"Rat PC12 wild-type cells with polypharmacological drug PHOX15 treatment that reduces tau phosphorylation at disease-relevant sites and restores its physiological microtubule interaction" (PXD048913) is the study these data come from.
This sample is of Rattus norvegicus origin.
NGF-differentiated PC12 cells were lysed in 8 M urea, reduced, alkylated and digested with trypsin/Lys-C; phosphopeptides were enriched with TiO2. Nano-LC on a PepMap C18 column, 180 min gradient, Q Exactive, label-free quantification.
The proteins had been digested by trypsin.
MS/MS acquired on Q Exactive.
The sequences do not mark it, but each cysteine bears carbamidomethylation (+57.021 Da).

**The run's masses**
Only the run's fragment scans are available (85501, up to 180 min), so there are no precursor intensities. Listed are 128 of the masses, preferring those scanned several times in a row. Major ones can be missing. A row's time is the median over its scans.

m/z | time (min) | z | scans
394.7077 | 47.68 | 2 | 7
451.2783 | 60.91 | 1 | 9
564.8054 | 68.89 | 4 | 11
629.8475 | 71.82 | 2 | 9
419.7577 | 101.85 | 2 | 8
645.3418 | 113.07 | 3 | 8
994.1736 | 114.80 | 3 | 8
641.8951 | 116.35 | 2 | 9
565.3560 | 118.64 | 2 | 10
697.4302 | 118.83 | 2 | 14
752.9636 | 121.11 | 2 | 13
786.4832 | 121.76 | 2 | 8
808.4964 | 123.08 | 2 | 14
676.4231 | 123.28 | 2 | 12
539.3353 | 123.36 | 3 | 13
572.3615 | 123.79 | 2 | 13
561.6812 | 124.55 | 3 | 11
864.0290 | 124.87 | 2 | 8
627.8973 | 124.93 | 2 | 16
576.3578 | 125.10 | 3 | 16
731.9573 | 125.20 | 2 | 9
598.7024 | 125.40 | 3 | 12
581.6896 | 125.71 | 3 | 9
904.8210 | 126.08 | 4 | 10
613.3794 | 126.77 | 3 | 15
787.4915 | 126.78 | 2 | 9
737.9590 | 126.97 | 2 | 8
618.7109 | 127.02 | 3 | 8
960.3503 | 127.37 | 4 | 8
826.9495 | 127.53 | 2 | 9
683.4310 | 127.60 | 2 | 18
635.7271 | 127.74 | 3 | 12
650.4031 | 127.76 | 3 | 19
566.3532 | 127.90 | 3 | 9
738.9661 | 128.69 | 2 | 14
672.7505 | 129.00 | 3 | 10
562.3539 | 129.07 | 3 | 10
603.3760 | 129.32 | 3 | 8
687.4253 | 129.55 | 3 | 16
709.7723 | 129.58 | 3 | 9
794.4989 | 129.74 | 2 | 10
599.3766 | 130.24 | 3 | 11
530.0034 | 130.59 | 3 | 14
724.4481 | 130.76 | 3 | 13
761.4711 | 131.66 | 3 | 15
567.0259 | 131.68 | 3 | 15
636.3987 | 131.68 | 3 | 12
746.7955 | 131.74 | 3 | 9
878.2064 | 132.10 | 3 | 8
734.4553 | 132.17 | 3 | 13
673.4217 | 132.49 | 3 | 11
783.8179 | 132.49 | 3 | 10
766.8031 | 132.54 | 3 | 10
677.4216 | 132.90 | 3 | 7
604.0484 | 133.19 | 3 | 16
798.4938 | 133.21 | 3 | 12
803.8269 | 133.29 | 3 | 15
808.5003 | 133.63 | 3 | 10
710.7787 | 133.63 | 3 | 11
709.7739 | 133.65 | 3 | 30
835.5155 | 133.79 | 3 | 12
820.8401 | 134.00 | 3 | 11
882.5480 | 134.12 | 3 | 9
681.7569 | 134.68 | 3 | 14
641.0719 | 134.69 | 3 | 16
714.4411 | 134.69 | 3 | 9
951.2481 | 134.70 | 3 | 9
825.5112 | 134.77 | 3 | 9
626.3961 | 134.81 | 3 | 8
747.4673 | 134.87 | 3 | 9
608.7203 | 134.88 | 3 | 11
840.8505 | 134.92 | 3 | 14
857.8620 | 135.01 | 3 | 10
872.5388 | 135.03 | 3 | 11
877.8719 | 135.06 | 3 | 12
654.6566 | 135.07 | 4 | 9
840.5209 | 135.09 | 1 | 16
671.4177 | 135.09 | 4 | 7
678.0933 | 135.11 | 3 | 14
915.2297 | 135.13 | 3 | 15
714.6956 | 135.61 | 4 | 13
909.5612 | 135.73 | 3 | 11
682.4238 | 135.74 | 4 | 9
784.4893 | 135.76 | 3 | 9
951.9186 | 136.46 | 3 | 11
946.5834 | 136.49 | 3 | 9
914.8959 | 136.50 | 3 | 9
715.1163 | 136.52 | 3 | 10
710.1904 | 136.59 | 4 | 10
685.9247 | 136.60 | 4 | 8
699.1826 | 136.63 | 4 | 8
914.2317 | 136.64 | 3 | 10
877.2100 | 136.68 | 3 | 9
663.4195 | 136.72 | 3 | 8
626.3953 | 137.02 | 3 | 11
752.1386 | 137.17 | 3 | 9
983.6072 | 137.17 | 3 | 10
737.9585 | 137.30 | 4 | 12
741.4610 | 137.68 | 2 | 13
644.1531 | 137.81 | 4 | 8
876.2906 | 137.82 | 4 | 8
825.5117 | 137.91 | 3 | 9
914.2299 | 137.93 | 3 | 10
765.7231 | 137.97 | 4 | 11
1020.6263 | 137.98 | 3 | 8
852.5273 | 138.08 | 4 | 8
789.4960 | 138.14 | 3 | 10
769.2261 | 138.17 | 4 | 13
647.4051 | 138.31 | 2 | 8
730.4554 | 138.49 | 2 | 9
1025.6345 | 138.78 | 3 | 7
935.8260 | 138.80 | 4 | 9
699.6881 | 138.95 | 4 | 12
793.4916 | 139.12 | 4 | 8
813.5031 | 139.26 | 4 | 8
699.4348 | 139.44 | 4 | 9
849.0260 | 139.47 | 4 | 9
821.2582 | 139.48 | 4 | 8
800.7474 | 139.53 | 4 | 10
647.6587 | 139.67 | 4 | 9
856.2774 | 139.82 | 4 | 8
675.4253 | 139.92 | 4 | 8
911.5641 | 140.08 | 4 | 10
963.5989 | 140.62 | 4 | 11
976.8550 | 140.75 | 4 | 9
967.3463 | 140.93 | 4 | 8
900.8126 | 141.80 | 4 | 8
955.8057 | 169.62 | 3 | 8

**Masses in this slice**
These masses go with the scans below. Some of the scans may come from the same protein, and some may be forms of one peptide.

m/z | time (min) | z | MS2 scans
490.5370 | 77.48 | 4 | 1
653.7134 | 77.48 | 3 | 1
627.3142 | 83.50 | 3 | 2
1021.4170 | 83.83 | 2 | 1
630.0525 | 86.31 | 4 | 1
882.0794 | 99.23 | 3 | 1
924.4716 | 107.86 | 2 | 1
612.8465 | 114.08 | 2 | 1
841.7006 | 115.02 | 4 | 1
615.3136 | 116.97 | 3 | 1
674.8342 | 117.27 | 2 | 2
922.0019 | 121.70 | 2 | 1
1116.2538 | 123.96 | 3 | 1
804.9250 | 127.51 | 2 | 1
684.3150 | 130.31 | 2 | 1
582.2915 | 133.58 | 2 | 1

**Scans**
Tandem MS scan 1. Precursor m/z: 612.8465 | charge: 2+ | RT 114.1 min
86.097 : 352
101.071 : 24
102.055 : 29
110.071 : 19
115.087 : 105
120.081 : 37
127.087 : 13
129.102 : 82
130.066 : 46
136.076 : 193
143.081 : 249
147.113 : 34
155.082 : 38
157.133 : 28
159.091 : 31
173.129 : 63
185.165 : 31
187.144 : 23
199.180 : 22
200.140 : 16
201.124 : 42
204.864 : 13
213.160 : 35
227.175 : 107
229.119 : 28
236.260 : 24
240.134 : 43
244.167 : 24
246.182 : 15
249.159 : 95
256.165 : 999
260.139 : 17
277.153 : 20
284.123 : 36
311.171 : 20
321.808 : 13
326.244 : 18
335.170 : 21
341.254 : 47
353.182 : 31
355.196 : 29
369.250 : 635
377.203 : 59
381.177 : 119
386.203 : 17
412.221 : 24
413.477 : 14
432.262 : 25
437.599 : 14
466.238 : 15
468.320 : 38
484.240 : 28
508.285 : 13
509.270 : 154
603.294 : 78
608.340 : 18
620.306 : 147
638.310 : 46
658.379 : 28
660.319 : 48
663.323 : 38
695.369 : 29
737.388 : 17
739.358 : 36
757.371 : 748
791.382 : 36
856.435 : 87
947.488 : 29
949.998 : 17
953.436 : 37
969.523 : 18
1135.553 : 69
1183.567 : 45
Best hit: (carb)-VLLVPGPEKET (fairly confident)
Source protein: Synaptic vesicle membrane protein VAT-1 homolog (Vat1, Q3MIE4)
Assignments: y3 +KET 377.203, y5 +PE 603.294, y6 +G 660.319, y7 +P 757.371, y8 +V 856.435, y9 +L 969.523, b1 +(carb)-V 143.081, b2 +L 256.165, b3 +L 369.250, b4 +V 468.320, y1-H2O 102.055, y7-H2O 739.358, a1 115.087, a3 341.254, int(PG-CO) 127.087, int(PG) 155.082, int(LV-CO) 185.165, int(LL-CO) 199.180, int(LV) 213.160, int(LL) 227.175, int(GPE) 284.123, int(LLV) 326.244, int(PEK) 355.196, int(PGPE) 381.177, int(GPEK) 412.221, int(PEKE) 484.240, int(PGPEK) 509.270, int(PGPEKE) 638.310, imm(L/I) 86.097

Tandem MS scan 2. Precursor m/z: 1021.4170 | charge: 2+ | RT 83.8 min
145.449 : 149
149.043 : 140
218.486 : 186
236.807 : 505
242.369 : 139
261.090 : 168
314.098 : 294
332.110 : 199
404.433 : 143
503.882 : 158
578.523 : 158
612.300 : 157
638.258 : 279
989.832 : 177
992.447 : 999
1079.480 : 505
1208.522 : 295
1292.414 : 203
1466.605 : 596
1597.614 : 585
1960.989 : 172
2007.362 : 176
Best hit: EDSIMEEESPSAVSECSR (fairly confident)
Source protein: E3 ubiquitin-protein ligase (Ubr1, D5MTG9)
Assignments: y5 638.258, y9 992.447, y10 +S 1079.480, y11 +E 1208.522, y13 +EE 1466.605, b3 +EDS 332.110, b3-H2O 314.098, int(ME) 261.090

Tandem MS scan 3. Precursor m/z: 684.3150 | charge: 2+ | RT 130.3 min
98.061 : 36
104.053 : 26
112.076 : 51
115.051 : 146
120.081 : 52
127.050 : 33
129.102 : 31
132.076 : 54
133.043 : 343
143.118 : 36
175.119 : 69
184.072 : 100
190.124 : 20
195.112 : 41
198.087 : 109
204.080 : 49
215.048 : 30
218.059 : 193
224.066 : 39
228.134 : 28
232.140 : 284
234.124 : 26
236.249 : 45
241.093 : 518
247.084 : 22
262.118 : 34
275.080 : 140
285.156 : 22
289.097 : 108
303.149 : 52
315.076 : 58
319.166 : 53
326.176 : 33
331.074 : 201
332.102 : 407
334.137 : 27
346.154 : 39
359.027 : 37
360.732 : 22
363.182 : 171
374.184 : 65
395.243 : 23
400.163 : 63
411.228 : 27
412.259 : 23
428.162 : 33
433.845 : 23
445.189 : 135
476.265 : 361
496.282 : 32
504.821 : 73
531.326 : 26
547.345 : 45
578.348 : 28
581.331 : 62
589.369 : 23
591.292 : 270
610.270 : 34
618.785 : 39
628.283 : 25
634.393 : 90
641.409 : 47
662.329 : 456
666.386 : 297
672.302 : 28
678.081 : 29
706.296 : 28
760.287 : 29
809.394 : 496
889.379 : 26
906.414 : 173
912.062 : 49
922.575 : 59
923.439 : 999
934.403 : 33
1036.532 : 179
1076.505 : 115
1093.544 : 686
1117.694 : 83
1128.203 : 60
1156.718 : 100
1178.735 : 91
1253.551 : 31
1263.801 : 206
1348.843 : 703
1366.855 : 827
Best hit: (carb)-ACGLNFADLMGR (fairly confident)
Source protein: Synaptic vesicle membrane protein VAT-1 homolog (Vat1, Q3MIE4)
Assignments: y1 +R 175.119, y2 +G 232.140, y3 +M 363.182, y4 +L 476.265, y5 +D 591.292, y6 +A 662.329, y7 +F 809.394, y8 +N 923.439, y9 +L 1036.532, y10 +G 1093.544, b1 +(carb)-A 115.051, b2 +C 275.080, b3 +G 332.102, b4 +L 445.189, b6 +NF 706.296, y3-NH3 346.154, y8-NH3 906.414, y11-NH3 2+ 618.785, a2 247.084, int(CG) 218.059, int(LN) 228.134, int(NF-CO) 234.124, int(NF) 262.118, int(GLN) 285.156, int(FAD) 334.137, imm(M) 104.053, imm(F) 120.081, imm(C(cam)) 133.043

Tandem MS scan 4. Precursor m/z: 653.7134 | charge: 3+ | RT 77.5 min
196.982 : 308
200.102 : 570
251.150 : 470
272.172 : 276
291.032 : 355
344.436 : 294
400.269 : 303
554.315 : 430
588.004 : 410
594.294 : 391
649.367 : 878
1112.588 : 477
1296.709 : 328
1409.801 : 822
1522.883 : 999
Best hit: VVTHLLALYNQGHIKPR (fairly confident)
Source protein: Synaptic vesicle membrane protein VAT-1 homolog (Vat1, Q3MIE4)
Assignments: y2 +PR 272.172, y3 +K 400.269, y9 1112.588, y11 +AL 1296.709, y12 +L 1409.801, y13 +L 1522.883, b10-NH3 2+ 554.315, int(HL) 251.150

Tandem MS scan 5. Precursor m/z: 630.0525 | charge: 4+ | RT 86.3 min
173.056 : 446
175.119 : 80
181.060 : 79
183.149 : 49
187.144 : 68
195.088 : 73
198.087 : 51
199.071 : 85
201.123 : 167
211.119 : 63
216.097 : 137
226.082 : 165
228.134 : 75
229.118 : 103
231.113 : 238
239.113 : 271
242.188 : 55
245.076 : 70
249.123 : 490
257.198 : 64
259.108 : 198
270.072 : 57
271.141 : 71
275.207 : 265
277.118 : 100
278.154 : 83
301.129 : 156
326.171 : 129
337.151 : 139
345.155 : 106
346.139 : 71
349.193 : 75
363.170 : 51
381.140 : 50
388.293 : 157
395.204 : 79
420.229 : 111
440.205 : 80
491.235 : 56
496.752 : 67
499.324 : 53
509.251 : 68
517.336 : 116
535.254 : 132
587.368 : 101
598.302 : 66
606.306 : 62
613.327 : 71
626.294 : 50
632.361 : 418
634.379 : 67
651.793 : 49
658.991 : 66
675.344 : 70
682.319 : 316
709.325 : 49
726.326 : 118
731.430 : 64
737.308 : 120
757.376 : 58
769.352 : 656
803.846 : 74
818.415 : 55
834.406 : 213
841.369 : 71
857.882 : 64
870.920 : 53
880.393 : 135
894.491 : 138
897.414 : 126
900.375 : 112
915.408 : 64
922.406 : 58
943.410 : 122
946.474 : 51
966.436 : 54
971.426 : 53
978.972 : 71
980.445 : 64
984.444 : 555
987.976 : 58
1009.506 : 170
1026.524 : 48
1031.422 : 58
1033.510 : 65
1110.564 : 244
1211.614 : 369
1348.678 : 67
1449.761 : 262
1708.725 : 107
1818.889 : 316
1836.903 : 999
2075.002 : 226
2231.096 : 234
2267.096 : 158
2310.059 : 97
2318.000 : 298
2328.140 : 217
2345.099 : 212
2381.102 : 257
Best hit: (carb)-ENGVTHPIDYHTTDYVDEIKK (fairly confident)
Source protein: Synaptic vesicle membrane protein VAT-1 homolog (Vat1, Q3MIE4)
Assignments: y2 +KK 275.207, y3 +I 388.293, y4 +E 517.336, y5 +D 632.361, y6 +V 731.430, y7 +Y 894.491, y8 +D 1009.506, y9 +T 1110.564, y10 +T 1211.614, y10 2+ 606.306, y11 +H 1348.678, y15 1836.903, y17 +TH 2075.002, y19 +GV 2231.096, b1 +(carb)-E 173.056, b16 2+ 943.410, y2-H2O 257.198, y4-H2O 499.324, y8-NH3 2+ 496.752, y15-H2O 1818.889, y16-NH3 2+ 978.972, y20-NH3 2328.140, b2-NH3 270.072, b14-NH3 2+ 803.846, a2 259.108, int(NGV) 271.141, int(PID) 326.171, int(GVTH) 395.204, int(PIDYH) 626.294

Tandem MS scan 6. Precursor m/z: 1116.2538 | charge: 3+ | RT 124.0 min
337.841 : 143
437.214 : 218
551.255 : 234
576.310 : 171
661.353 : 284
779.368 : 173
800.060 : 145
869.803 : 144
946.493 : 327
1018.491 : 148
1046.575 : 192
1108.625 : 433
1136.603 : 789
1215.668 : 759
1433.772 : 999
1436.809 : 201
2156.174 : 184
Best hit: (pyro)-QGLYDRLPPLPVTPGMEGAGVVVAVGEGVSDRK (tentative)
Source protein: Synaptic vesicle membrane protein VAT-1 homolog (Vat1, Q3MIE4), if the peptide is right
Assignments: y6 661.353, y9 +VGE 946.493, y12 +VVA 1215.668, b10 1136.603, b13 +PVT 1433.772

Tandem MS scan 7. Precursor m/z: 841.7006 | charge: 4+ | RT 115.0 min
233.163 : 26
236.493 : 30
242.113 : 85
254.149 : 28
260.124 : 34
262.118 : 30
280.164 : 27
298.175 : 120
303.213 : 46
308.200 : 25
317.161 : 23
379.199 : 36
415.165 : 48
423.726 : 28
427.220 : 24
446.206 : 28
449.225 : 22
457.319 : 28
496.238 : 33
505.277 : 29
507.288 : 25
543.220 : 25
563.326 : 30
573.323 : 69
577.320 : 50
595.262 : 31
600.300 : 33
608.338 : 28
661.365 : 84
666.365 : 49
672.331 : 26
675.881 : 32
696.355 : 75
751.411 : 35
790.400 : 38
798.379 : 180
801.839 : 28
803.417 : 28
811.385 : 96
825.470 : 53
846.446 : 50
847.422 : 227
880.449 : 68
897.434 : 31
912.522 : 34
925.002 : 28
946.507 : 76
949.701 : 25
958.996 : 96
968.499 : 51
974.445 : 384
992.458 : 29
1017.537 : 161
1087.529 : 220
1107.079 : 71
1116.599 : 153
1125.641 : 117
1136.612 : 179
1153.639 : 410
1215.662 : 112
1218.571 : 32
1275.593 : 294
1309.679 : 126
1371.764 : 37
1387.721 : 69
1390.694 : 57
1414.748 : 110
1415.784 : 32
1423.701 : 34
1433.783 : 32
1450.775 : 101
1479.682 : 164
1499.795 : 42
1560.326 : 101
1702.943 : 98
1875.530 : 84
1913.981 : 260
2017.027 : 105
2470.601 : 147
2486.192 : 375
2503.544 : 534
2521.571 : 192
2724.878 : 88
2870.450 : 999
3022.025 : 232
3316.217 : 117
Best hit: QGLYDRLPPLPVTPGMEGAGVVVAVGEGVSDRK (fairly confident)
Source protein: Synaptic vesicle membrane protein VAT-1 homolog (Vat1, Q3MIE4)
Assignments: y2 +RK 303.213, y4 +SD 505.277, y6 +GV 661.365, y7 +E 790.400, y8 +G 847.422, y9 +V 946.507, y10 +A 1017.537, y11 +V 1116.599, y12 +V 1215.662, y12 2+ 608.338, y14 +GV 1371.764, y16 +GA 1499.795, y18 2+ +ME 880.449, y20 +PG 1913.981, b7 846.446, b7 2+ 423.726, b10 +PPL 1153.639, b10 2+ 577.320, b10-NH3 1136.612, b12-H2O 2+ 666.365, b13-NH3 1433.783, a10 1125.641, int(PVT-H2O) 280.164, int(PVT) 298.175, int(PGME) 415.165, int(PGMEGA) 543.220
Further peaks fit a co-eluting peptide: TTGFGMIYDSLDYAK/2 at m/z 841.39, with b3 260.124, y4 496.238, y6 696.355, y7 811.385, y8 974.445, y9 1087.529, y10 1218.571, y11 1275.593, y13 1479.682

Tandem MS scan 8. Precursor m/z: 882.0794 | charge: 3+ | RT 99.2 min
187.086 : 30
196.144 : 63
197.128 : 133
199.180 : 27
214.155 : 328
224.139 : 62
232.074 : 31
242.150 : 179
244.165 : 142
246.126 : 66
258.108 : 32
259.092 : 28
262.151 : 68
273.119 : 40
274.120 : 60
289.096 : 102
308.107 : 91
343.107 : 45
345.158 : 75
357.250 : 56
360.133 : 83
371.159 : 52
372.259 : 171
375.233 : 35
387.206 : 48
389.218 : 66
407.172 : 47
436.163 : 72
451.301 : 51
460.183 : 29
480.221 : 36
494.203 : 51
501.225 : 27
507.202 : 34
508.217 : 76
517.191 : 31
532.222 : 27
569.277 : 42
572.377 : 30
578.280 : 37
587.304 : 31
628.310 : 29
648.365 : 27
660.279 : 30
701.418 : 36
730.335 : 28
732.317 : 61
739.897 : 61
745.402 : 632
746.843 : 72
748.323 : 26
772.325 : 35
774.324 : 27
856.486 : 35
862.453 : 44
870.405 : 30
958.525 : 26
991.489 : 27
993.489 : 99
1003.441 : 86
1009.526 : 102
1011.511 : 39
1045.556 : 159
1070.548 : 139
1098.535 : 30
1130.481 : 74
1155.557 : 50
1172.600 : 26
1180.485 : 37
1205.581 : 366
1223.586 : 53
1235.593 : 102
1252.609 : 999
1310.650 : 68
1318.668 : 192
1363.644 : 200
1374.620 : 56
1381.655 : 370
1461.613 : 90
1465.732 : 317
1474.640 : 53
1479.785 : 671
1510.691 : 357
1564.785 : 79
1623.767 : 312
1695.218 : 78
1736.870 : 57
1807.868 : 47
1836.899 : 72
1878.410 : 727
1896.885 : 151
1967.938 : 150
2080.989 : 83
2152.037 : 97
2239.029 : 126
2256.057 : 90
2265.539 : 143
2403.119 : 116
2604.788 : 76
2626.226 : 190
Best hit: QIFCQACLIEEPGSEHPCLISR (confident)
Source protein: E3 ubiquitin-protein ligase (Ubr1, D5MTG9)
Assignments: y2 +SR 262.151, y3 +I 375.233, y6 +PCL 745.402, y8 +EH 1011.511, y9 +S 1098.535, y10 +G 1155.557, y10 2+ 578.280, y11 +P 1252.609, y12 +E 1381.655, y13 +E 1510.691, y14 +I 1623.767, y15 +L 1736.870, y16 +C 1896.885, y17 +A 1967.938, y19 +CQ 2256.057, y20 +F 2403.119, b2 +QI 242.150, b3 +F 389.218, y8-H2O 993.489, y10-H2O 2+ 569.277, y11-NH3 1235.593, y12-H2O 1363.644, y13-H2O 2+ 746.843, y19-NH3 2239.029, b2-H2O 224.139, b4-NH3 532.222, b5-NH3 660.279, b6-H2O 730.335, b8-H2O 1003.441, b11-H2O 1374.620, a2 214.155, int(AC) 232.074, int(CL-CO) 246.126, int(EE) 259.092, int(CL) 274.120, int(CQ) 289.096, int(FC) 308.107, int(ACL) 345.158, int(CQA) 360.133, int(EPGS) 371.159, int(CLI) 387.206, int(FCQ) 436.163, int(FCQA) 507.202, int(PGSEH) 508.217

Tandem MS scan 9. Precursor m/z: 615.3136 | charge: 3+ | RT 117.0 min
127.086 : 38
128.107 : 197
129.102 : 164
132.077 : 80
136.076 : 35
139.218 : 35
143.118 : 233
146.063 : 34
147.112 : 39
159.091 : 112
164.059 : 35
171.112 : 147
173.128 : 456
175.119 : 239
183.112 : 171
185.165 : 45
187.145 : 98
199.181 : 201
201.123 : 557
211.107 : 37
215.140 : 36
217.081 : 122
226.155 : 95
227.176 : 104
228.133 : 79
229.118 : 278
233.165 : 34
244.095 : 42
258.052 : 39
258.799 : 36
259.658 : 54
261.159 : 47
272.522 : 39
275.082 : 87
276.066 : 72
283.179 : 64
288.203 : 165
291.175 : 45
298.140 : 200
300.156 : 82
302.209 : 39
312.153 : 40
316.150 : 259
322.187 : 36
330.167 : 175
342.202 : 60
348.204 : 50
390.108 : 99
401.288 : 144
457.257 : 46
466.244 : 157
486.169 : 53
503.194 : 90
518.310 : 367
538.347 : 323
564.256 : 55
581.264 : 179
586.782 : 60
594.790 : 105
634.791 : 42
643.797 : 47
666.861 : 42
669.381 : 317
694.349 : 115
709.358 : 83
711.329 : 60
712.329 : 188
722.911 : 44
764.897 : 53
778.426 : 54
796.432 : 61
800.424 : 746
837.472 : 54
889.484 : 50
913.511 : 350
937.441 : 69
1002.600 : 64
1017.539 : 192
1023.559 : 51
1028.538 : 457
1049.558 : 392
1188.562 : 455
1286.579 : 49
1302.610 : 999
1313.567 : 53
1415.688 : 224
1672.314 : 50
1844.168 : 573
Best hit: VTDLLNCDIMMHILR (confident)
Source protein: E3 ubiquitin-protein ligase (Ubr1, D5MTG9)
Assignments: y1 +R 175.119, y2 +L 288.203, y3 +I 401.288, y4 +H 538.347, y5 +M 669.381, y6 +M 800.424, y7 +I 913.511, y7 2+ 457.257, y8 +D 1028.538, y9 +C 1188.562, y9 2+ 594.790, y10 +N 1302.610, y11 +L 1415.688, y12 2+ +L 764.897, b2 +VT 201.123, b3 +D 316.150, y4-NH3 2+ 261.159, b2-H2O 183.112, b3-H2O 298.140, a2 173.128, int(LL-CO) 199.181, int(TD) 217.081, int(LL) 227.176, int(LN) 228.133, int(DL) 229.118, int(NC) 275.082, int(CD) 276.066, int(TDL-H2O) 312.153, int(TDL) 330.167, int(DLL) 342.202, int(NCD) 390.108, int(LNCD) 503.194

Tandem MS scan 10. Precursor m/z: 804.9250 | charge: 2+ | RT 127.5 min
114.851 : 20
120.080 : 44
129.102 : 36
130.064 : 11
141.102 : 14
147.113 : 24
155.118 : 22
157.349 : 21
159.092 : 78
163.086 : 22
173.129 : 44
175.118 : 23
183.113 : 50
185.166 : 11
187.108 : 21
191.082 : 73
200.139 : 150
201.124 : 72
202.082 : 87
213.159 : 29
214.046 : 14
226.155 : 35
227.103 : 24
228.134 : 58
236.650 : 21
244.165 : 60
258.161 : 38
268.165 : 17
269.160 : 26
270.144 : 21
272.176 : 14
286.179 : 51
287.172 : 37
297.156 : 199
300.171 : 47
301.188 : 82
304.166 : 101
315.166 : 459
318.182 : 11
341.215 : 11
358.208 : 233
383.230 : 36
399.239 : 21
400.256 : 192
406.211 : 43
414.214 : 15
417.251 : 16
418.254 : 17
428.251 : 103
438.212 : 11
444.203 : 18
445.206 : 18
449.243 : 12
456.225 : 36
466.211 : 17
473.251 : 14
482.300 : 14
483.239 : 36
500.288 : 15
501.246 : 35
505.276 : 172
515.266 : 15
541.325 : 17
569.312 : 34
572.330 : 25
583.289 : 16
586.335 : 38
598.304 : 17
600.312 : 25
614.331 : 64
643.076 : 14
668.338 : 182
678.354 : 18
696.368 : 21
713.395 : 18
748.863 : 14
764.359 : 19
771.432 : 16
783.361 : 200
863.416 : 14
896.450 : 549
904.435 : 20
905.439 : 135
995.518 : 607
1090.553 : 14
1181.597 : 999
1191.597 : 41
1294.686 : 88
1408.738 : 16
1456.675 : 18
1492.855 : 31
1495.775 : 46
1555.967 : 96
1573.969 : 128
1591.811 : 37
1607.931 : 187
Best hit: ISNIWVLDYFGGPK (confident)
Source protein: Cellular repressor of E1A-stimulated genes 1 (Creg1, B2GUX7)
Assignments: y1 +K 147.113, y2 +P 244.165, y3 +G 301.188, y4 +G 358.208, y5 +F 505.276, y6 +Y 668.338, y7 +D 783.361, y8 +L 896.450, y9 +V 995.518, y10 +W 1181.597, y11 +I 1294.686, y12 +N 1408.738, y13 +S 1495.775, b2 +IS 201.124, b3 +N 315.166, b4 +I 428.251, b5 +W 614.331, b6 +V 713.395, y1-H2O 129.102, y2-H2O 226.155, b2-H2O 183.113, b3-H2O 297.156, b6-NH3 696.368, a2 173.129, a3 287.172, a4 400.256, a5 586.335, int(VL-CO) 185.166, int(NI-CO) 200.139, int(SN) 202.082, int(VL) 213.159, int(NI) 228.134, int(IW-CO) 272.176, int(IW) 300.171, int(IWV) 399.239, int(NIW) 414.214, int(SNIW) 501.246, imm(F) 120.080, imm(W) 159.092

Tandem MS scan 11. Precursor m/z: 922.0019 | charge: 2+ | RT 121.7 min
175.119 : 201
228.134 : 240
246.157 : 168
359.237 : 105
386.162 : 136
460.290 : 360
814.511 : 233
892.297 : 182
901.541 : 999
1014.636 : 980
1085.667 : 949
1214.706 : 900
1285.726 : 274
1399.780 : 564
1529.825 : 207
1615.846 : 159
Best hit: INSENAEALSQLLTLAR (confident)
Source protein: E3 ubiquitin-protein ligase (Ubr1, D5MTG9)
Assignments: y1 +R 175.119, y2 +A 246.157, y3 +L 359.237, y4 +T 460.290, y7 +QLL 814.511, y8 +S 901.541, y9 +L 1014.636, y10 +A 1085.667, y11 +E 1214.706, y12 +A 1285.726, y13 +N 1399.780, y15 +SE 1615.846, b2 +IN 228.134

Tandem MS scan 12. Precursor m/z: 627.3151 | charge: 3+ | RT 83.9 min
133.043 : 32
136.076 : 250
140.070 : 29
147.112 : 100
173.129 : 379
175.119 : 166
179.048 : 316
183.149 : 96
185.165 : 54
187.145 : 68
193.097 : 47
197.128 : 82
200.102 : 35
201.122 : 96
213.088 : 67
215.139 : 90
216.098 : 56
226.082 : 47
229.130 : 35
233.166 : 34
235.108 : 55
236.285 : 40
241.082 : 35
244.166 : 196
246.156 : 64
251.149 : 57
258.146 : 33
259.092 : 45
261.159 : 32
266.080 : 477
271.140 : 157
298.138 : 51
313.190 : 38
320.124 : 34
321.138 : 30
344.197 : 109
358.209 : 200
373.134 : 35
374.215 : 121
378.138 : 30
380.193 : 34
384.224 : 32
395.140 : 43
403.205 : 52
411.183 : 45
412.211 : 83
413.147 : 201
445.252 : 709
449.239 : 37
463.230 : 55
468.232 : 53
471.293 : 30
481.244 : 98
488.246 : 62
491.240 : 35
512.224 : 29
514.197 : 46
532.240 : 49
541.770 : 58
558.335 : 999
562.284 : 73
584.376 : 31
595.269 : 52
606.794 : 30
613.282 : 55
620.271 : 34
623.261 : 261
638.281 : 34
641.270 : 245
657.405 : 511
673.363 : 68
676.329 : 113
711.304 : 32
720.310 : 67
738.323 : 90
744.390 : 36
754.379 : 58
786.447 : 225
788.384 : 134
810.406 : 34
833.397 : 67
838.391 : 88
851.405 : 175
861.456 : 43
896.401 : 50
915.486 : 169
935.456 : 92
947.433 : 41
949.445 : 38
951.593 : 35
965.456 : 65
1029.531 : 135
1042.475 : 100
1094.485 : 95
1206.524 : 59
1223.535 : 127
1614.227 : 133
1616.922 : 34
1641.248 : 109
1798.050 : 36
Best hit: ETLHCPLNEEVIAQAR (confident)
Source protein: E3 ubiquitin-protein ligase (Ubr1, D5MTG9)
Assignments: y1 +R 175.119, y2 +A 246.156, y3 +Q 374.215, y4 +A 445.252, y5 +I 558.335, y6 +V 657.405, y7 +E 786.447, y8 +E 915.486, y9 +N 1029.531, b4 481.244, b5 +C 641.270, b5 2+ 321.138, b6 +P 738.323, b7 +L 851.405, b8 +N 965.456, b9 +E 1094.485, b10 +E 1223.535, y2-NH3 229.130, y8-H2O 2+ 449.239, b2-H2O 213.088, b4-H2O 463.230, b5-H2O 623.261, b6-H2O 720.310, b7-H2O 833.397, b8-H2O 947.433, int(TL-CO) 187.145, int(TL-H2O) 197.128, int(AQ) 200.102, int(TL) 215.139, int(EE-H2O) 241.082, int(LH) 251.149, int(EE) 259.092, int(AQA) 271.140, int(NEE) 373.134, int(IAQA) 384.224, int(LHC) 411.183, imm(C(cam)) 133.043

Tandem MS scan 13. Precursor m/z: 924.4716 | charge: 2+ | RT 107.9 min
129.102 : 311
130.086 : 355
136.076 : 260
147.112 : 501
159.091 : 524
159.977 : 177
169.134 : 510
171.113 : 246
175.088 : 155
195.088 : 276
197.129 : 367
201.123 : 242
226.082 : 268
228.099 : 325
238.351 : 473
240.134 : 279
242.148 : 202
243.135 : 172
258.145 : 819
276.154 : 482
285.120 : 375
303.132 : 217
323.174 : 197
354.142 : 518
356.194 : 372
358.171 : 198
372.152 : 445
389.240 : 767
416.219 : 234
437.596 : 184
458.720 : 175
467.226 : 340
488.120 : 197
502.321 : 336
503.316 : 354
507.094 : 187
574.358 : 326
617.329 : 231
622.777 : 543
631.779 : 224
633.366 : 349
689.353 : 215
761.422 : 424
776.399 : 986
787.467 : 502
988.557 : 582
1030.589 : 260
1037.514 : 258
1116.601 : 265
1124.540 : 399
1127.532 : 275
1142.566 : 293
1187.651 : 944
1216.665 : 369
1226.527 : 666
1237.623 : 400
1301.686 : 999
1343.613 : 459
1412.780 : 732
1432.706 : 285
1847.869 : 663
Best hit: LGSSAMNAQNIQMLLEK (confident)
Source protein: E3 ubiquitin-protein ligase (Ubr1, D5MTG9)
Assignments: y1 +K 147.112, y2 +E 276.154, y3 +L 389.240, y4 +L 502.321, y5 +M 633.366, y6 +Q 761.422, y8 +NI 988.557, y9 +Q 1116.601, y10 +A 1187.651, y11 +N 1301.686, y12 +M 1432.706, b2 +LG 171.113, b3 +S 258.145, b5 +SA 416.219, y1-H2O 129.102, y1-NH3 130.086, b3-H2O 240.134, int(GSSA) 303.132, int(QNI) 356.194
Further peaks fit a co-eluting peptide: ENQLQLSCFINQEVK/2 at m/z 925.46, with b3 372.152, y5 617.329, y8 1037.514, y9 1124.540, y10 1237.623

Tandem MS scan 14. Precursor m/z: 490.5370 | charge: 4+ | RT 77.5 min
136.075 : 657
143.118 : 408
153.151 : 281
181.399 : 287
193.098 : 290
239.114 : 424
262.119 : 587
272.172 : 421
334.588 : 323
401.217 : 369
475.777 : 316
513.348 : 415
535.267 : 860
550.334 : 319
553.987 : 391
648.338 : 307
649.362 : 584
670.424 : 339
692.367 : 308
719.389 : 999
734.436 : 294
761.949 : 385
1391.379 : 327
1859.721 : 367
Best hit: VVTHLLALYNQGHIKPR (fairly confident)
Source protein: Synaptic vesicle membrane protein VAT-1 homolog (Vat1, Q3MIE4)
Assignments: y2 +PR 272.172, y4 +IK 513.348, y13 2+ 761.949, y14 3+ +H 553.987, b5 550.334, imm(Y) 136.075

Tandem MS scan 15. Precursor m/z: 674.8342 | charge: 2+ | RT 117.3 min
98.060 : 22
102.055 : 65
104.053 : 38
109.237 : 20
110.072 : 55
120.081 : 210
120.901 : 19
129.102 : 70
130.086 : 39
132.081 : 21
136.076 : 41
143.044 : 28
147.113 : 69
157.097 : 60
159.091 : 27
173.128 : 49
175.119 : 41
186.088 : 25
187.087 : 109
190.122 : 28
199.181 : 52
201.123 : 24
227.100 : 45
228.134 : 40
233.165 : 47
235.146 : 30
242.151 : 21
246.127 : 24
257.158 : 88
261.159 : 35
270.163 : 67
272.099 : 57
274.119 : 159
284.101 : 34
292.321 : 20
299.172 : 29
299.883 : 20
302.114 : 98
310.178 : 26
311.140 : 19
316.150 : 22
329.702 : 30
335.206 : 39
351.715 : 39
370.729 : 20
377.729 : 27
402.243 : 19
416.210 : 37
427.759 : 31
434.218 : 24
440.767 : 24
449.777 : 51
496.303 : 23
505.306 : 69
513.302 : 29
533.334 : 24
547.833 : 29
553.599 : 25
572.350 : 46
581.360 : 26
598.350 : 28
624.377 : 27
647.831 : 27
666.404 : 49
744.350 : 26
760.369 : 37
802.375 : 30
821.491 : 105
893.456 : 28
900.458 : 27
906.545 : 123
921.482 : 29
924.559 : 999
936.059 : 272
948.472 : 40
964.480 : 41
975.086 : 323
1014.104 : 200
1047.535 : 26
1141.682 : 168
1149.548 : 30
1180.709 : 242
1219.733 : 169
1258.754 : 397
Best hit: DWVFINYTYK (doubtful) or DWVFLNYTYK (doubtful)
Source protein: non-specific serine/threonine protein kinase (Stk38, A0A8I6GKQ3), if the peptide is right
Assignments under the best match: y1 +K 147.113, y2 +Y 310.178, y7 948.472, y8 +V 1047.535, b2 +DW 302.114, y1-H2O 129.102, y1-NH3 130.086, b2-H2O 284.101, a2 274.119, imm(F) 120.081, imm(Y) 136.076, imm(W) 159.091

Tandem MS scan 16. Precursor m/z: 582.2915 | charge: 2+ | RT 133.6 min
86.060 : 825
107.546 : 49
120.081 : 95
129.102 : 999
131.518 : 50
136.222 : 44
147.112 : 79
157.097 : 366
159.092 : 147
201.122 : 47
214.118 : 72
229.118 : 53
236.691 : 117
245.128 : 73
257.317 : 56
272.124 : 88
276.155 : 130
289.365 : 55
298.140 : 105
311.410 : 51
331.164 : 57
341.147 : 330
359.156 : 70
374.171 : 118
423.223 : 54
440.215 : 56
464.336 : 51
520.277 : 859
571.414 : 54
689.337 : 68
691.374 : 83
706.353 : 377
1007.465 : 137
Best hit: (carb)-IDSVWPFEK (fairly confident)
Source protein: Synaptic vesicle membrane protein VAT-1 homolog (Vat1, Q3MIE4)
Assignments: y1 +K 147.112, y2 +E 276.155, y3 +F 423.223, y4 +P 520.277, y5 +W 706.353, b1 +(carb)-I 157.097, b2 +D 272.124, b3 +S 359.156, b3-H2O 341.147, b4-H2O 440.215, a1 129.102, a3 331.164, int(PF) 245.128, int(PFE) 374.171, imm(F) 120.081, imm(W) 159.092

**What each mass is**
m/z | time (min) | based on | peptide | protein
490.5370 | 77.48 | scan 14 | VVTHLLALYNQGHIKPR | Vat1
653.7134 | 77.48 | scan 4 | VVTHLLALYNQGHIKPR | Vat1
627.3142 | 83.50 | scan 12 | ETLHCPLNEEVIAQAR | Ubr1
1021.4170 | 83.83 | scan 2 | EDSIMEEESPSAVSECSR | Ubr1
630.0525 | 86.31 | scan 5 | (carb)-ENGVTHPIDYHTTDYVDEIKK | Vat1
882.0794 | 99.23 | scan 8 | QIFCQACLIEEPGSEHPCLISR | Ubr1
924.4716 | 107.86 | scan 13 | LGSSAMNAQNIQMLLEK | Ubr1
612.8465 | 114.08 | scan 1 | (carb)-VLLVPGPEKET | Vat1
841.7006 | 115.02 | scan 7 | QGLYDRLPPLPVTPGMEGAGVVVAVGEGVSDRK | Vat1
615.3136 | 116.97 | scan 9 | VTDLLNCDIMMHILR | Ubr1
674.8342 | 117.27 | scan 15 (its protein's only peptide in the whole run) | DWVFINYTYK (only a guess) | Stk38, if the peptide is right (rests on one peptide)
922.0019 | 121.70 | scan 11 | INSENAEALSQLLTLAR | Ubr1
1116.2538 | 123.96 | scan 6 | (pyro)-QGLYDRLPPLPVTPGMEGAGVVVAVGEGVSDRK (uncertain) | Vat1, if the peptide is right
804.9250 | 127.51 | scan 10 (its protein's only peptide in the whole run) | ISNIWVLDYFGGPK | Creg1 (rests on one peptide)
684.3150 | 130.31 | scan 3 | (carb)-ACGLNFADLMGR | Vat1
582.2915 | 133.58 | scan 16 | (carb)-IDSVWPFEK | Vat1

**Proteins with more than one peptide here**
- Scans 1, 3, 4, 5, 7, 14 and 16: 6 peptides of Synaptic vesicle membrane protein VAT-1 homolog (Vat1, Q3MIE4). These scans cover residues 96-140, 242-262, 352-377 and 394-404 of its 404 residues. Scan 6 may belong here too.
- Scans 2, 8, 9, 11, 12 and 13: 6 peptides of E3 ubiquitin-protein ligase (Ubr1, D5MTG9). These scans cover residues 176-191, 333-354, 878-892, 948-964, 1065-1082 and 1221-1237 of its 1757 residues.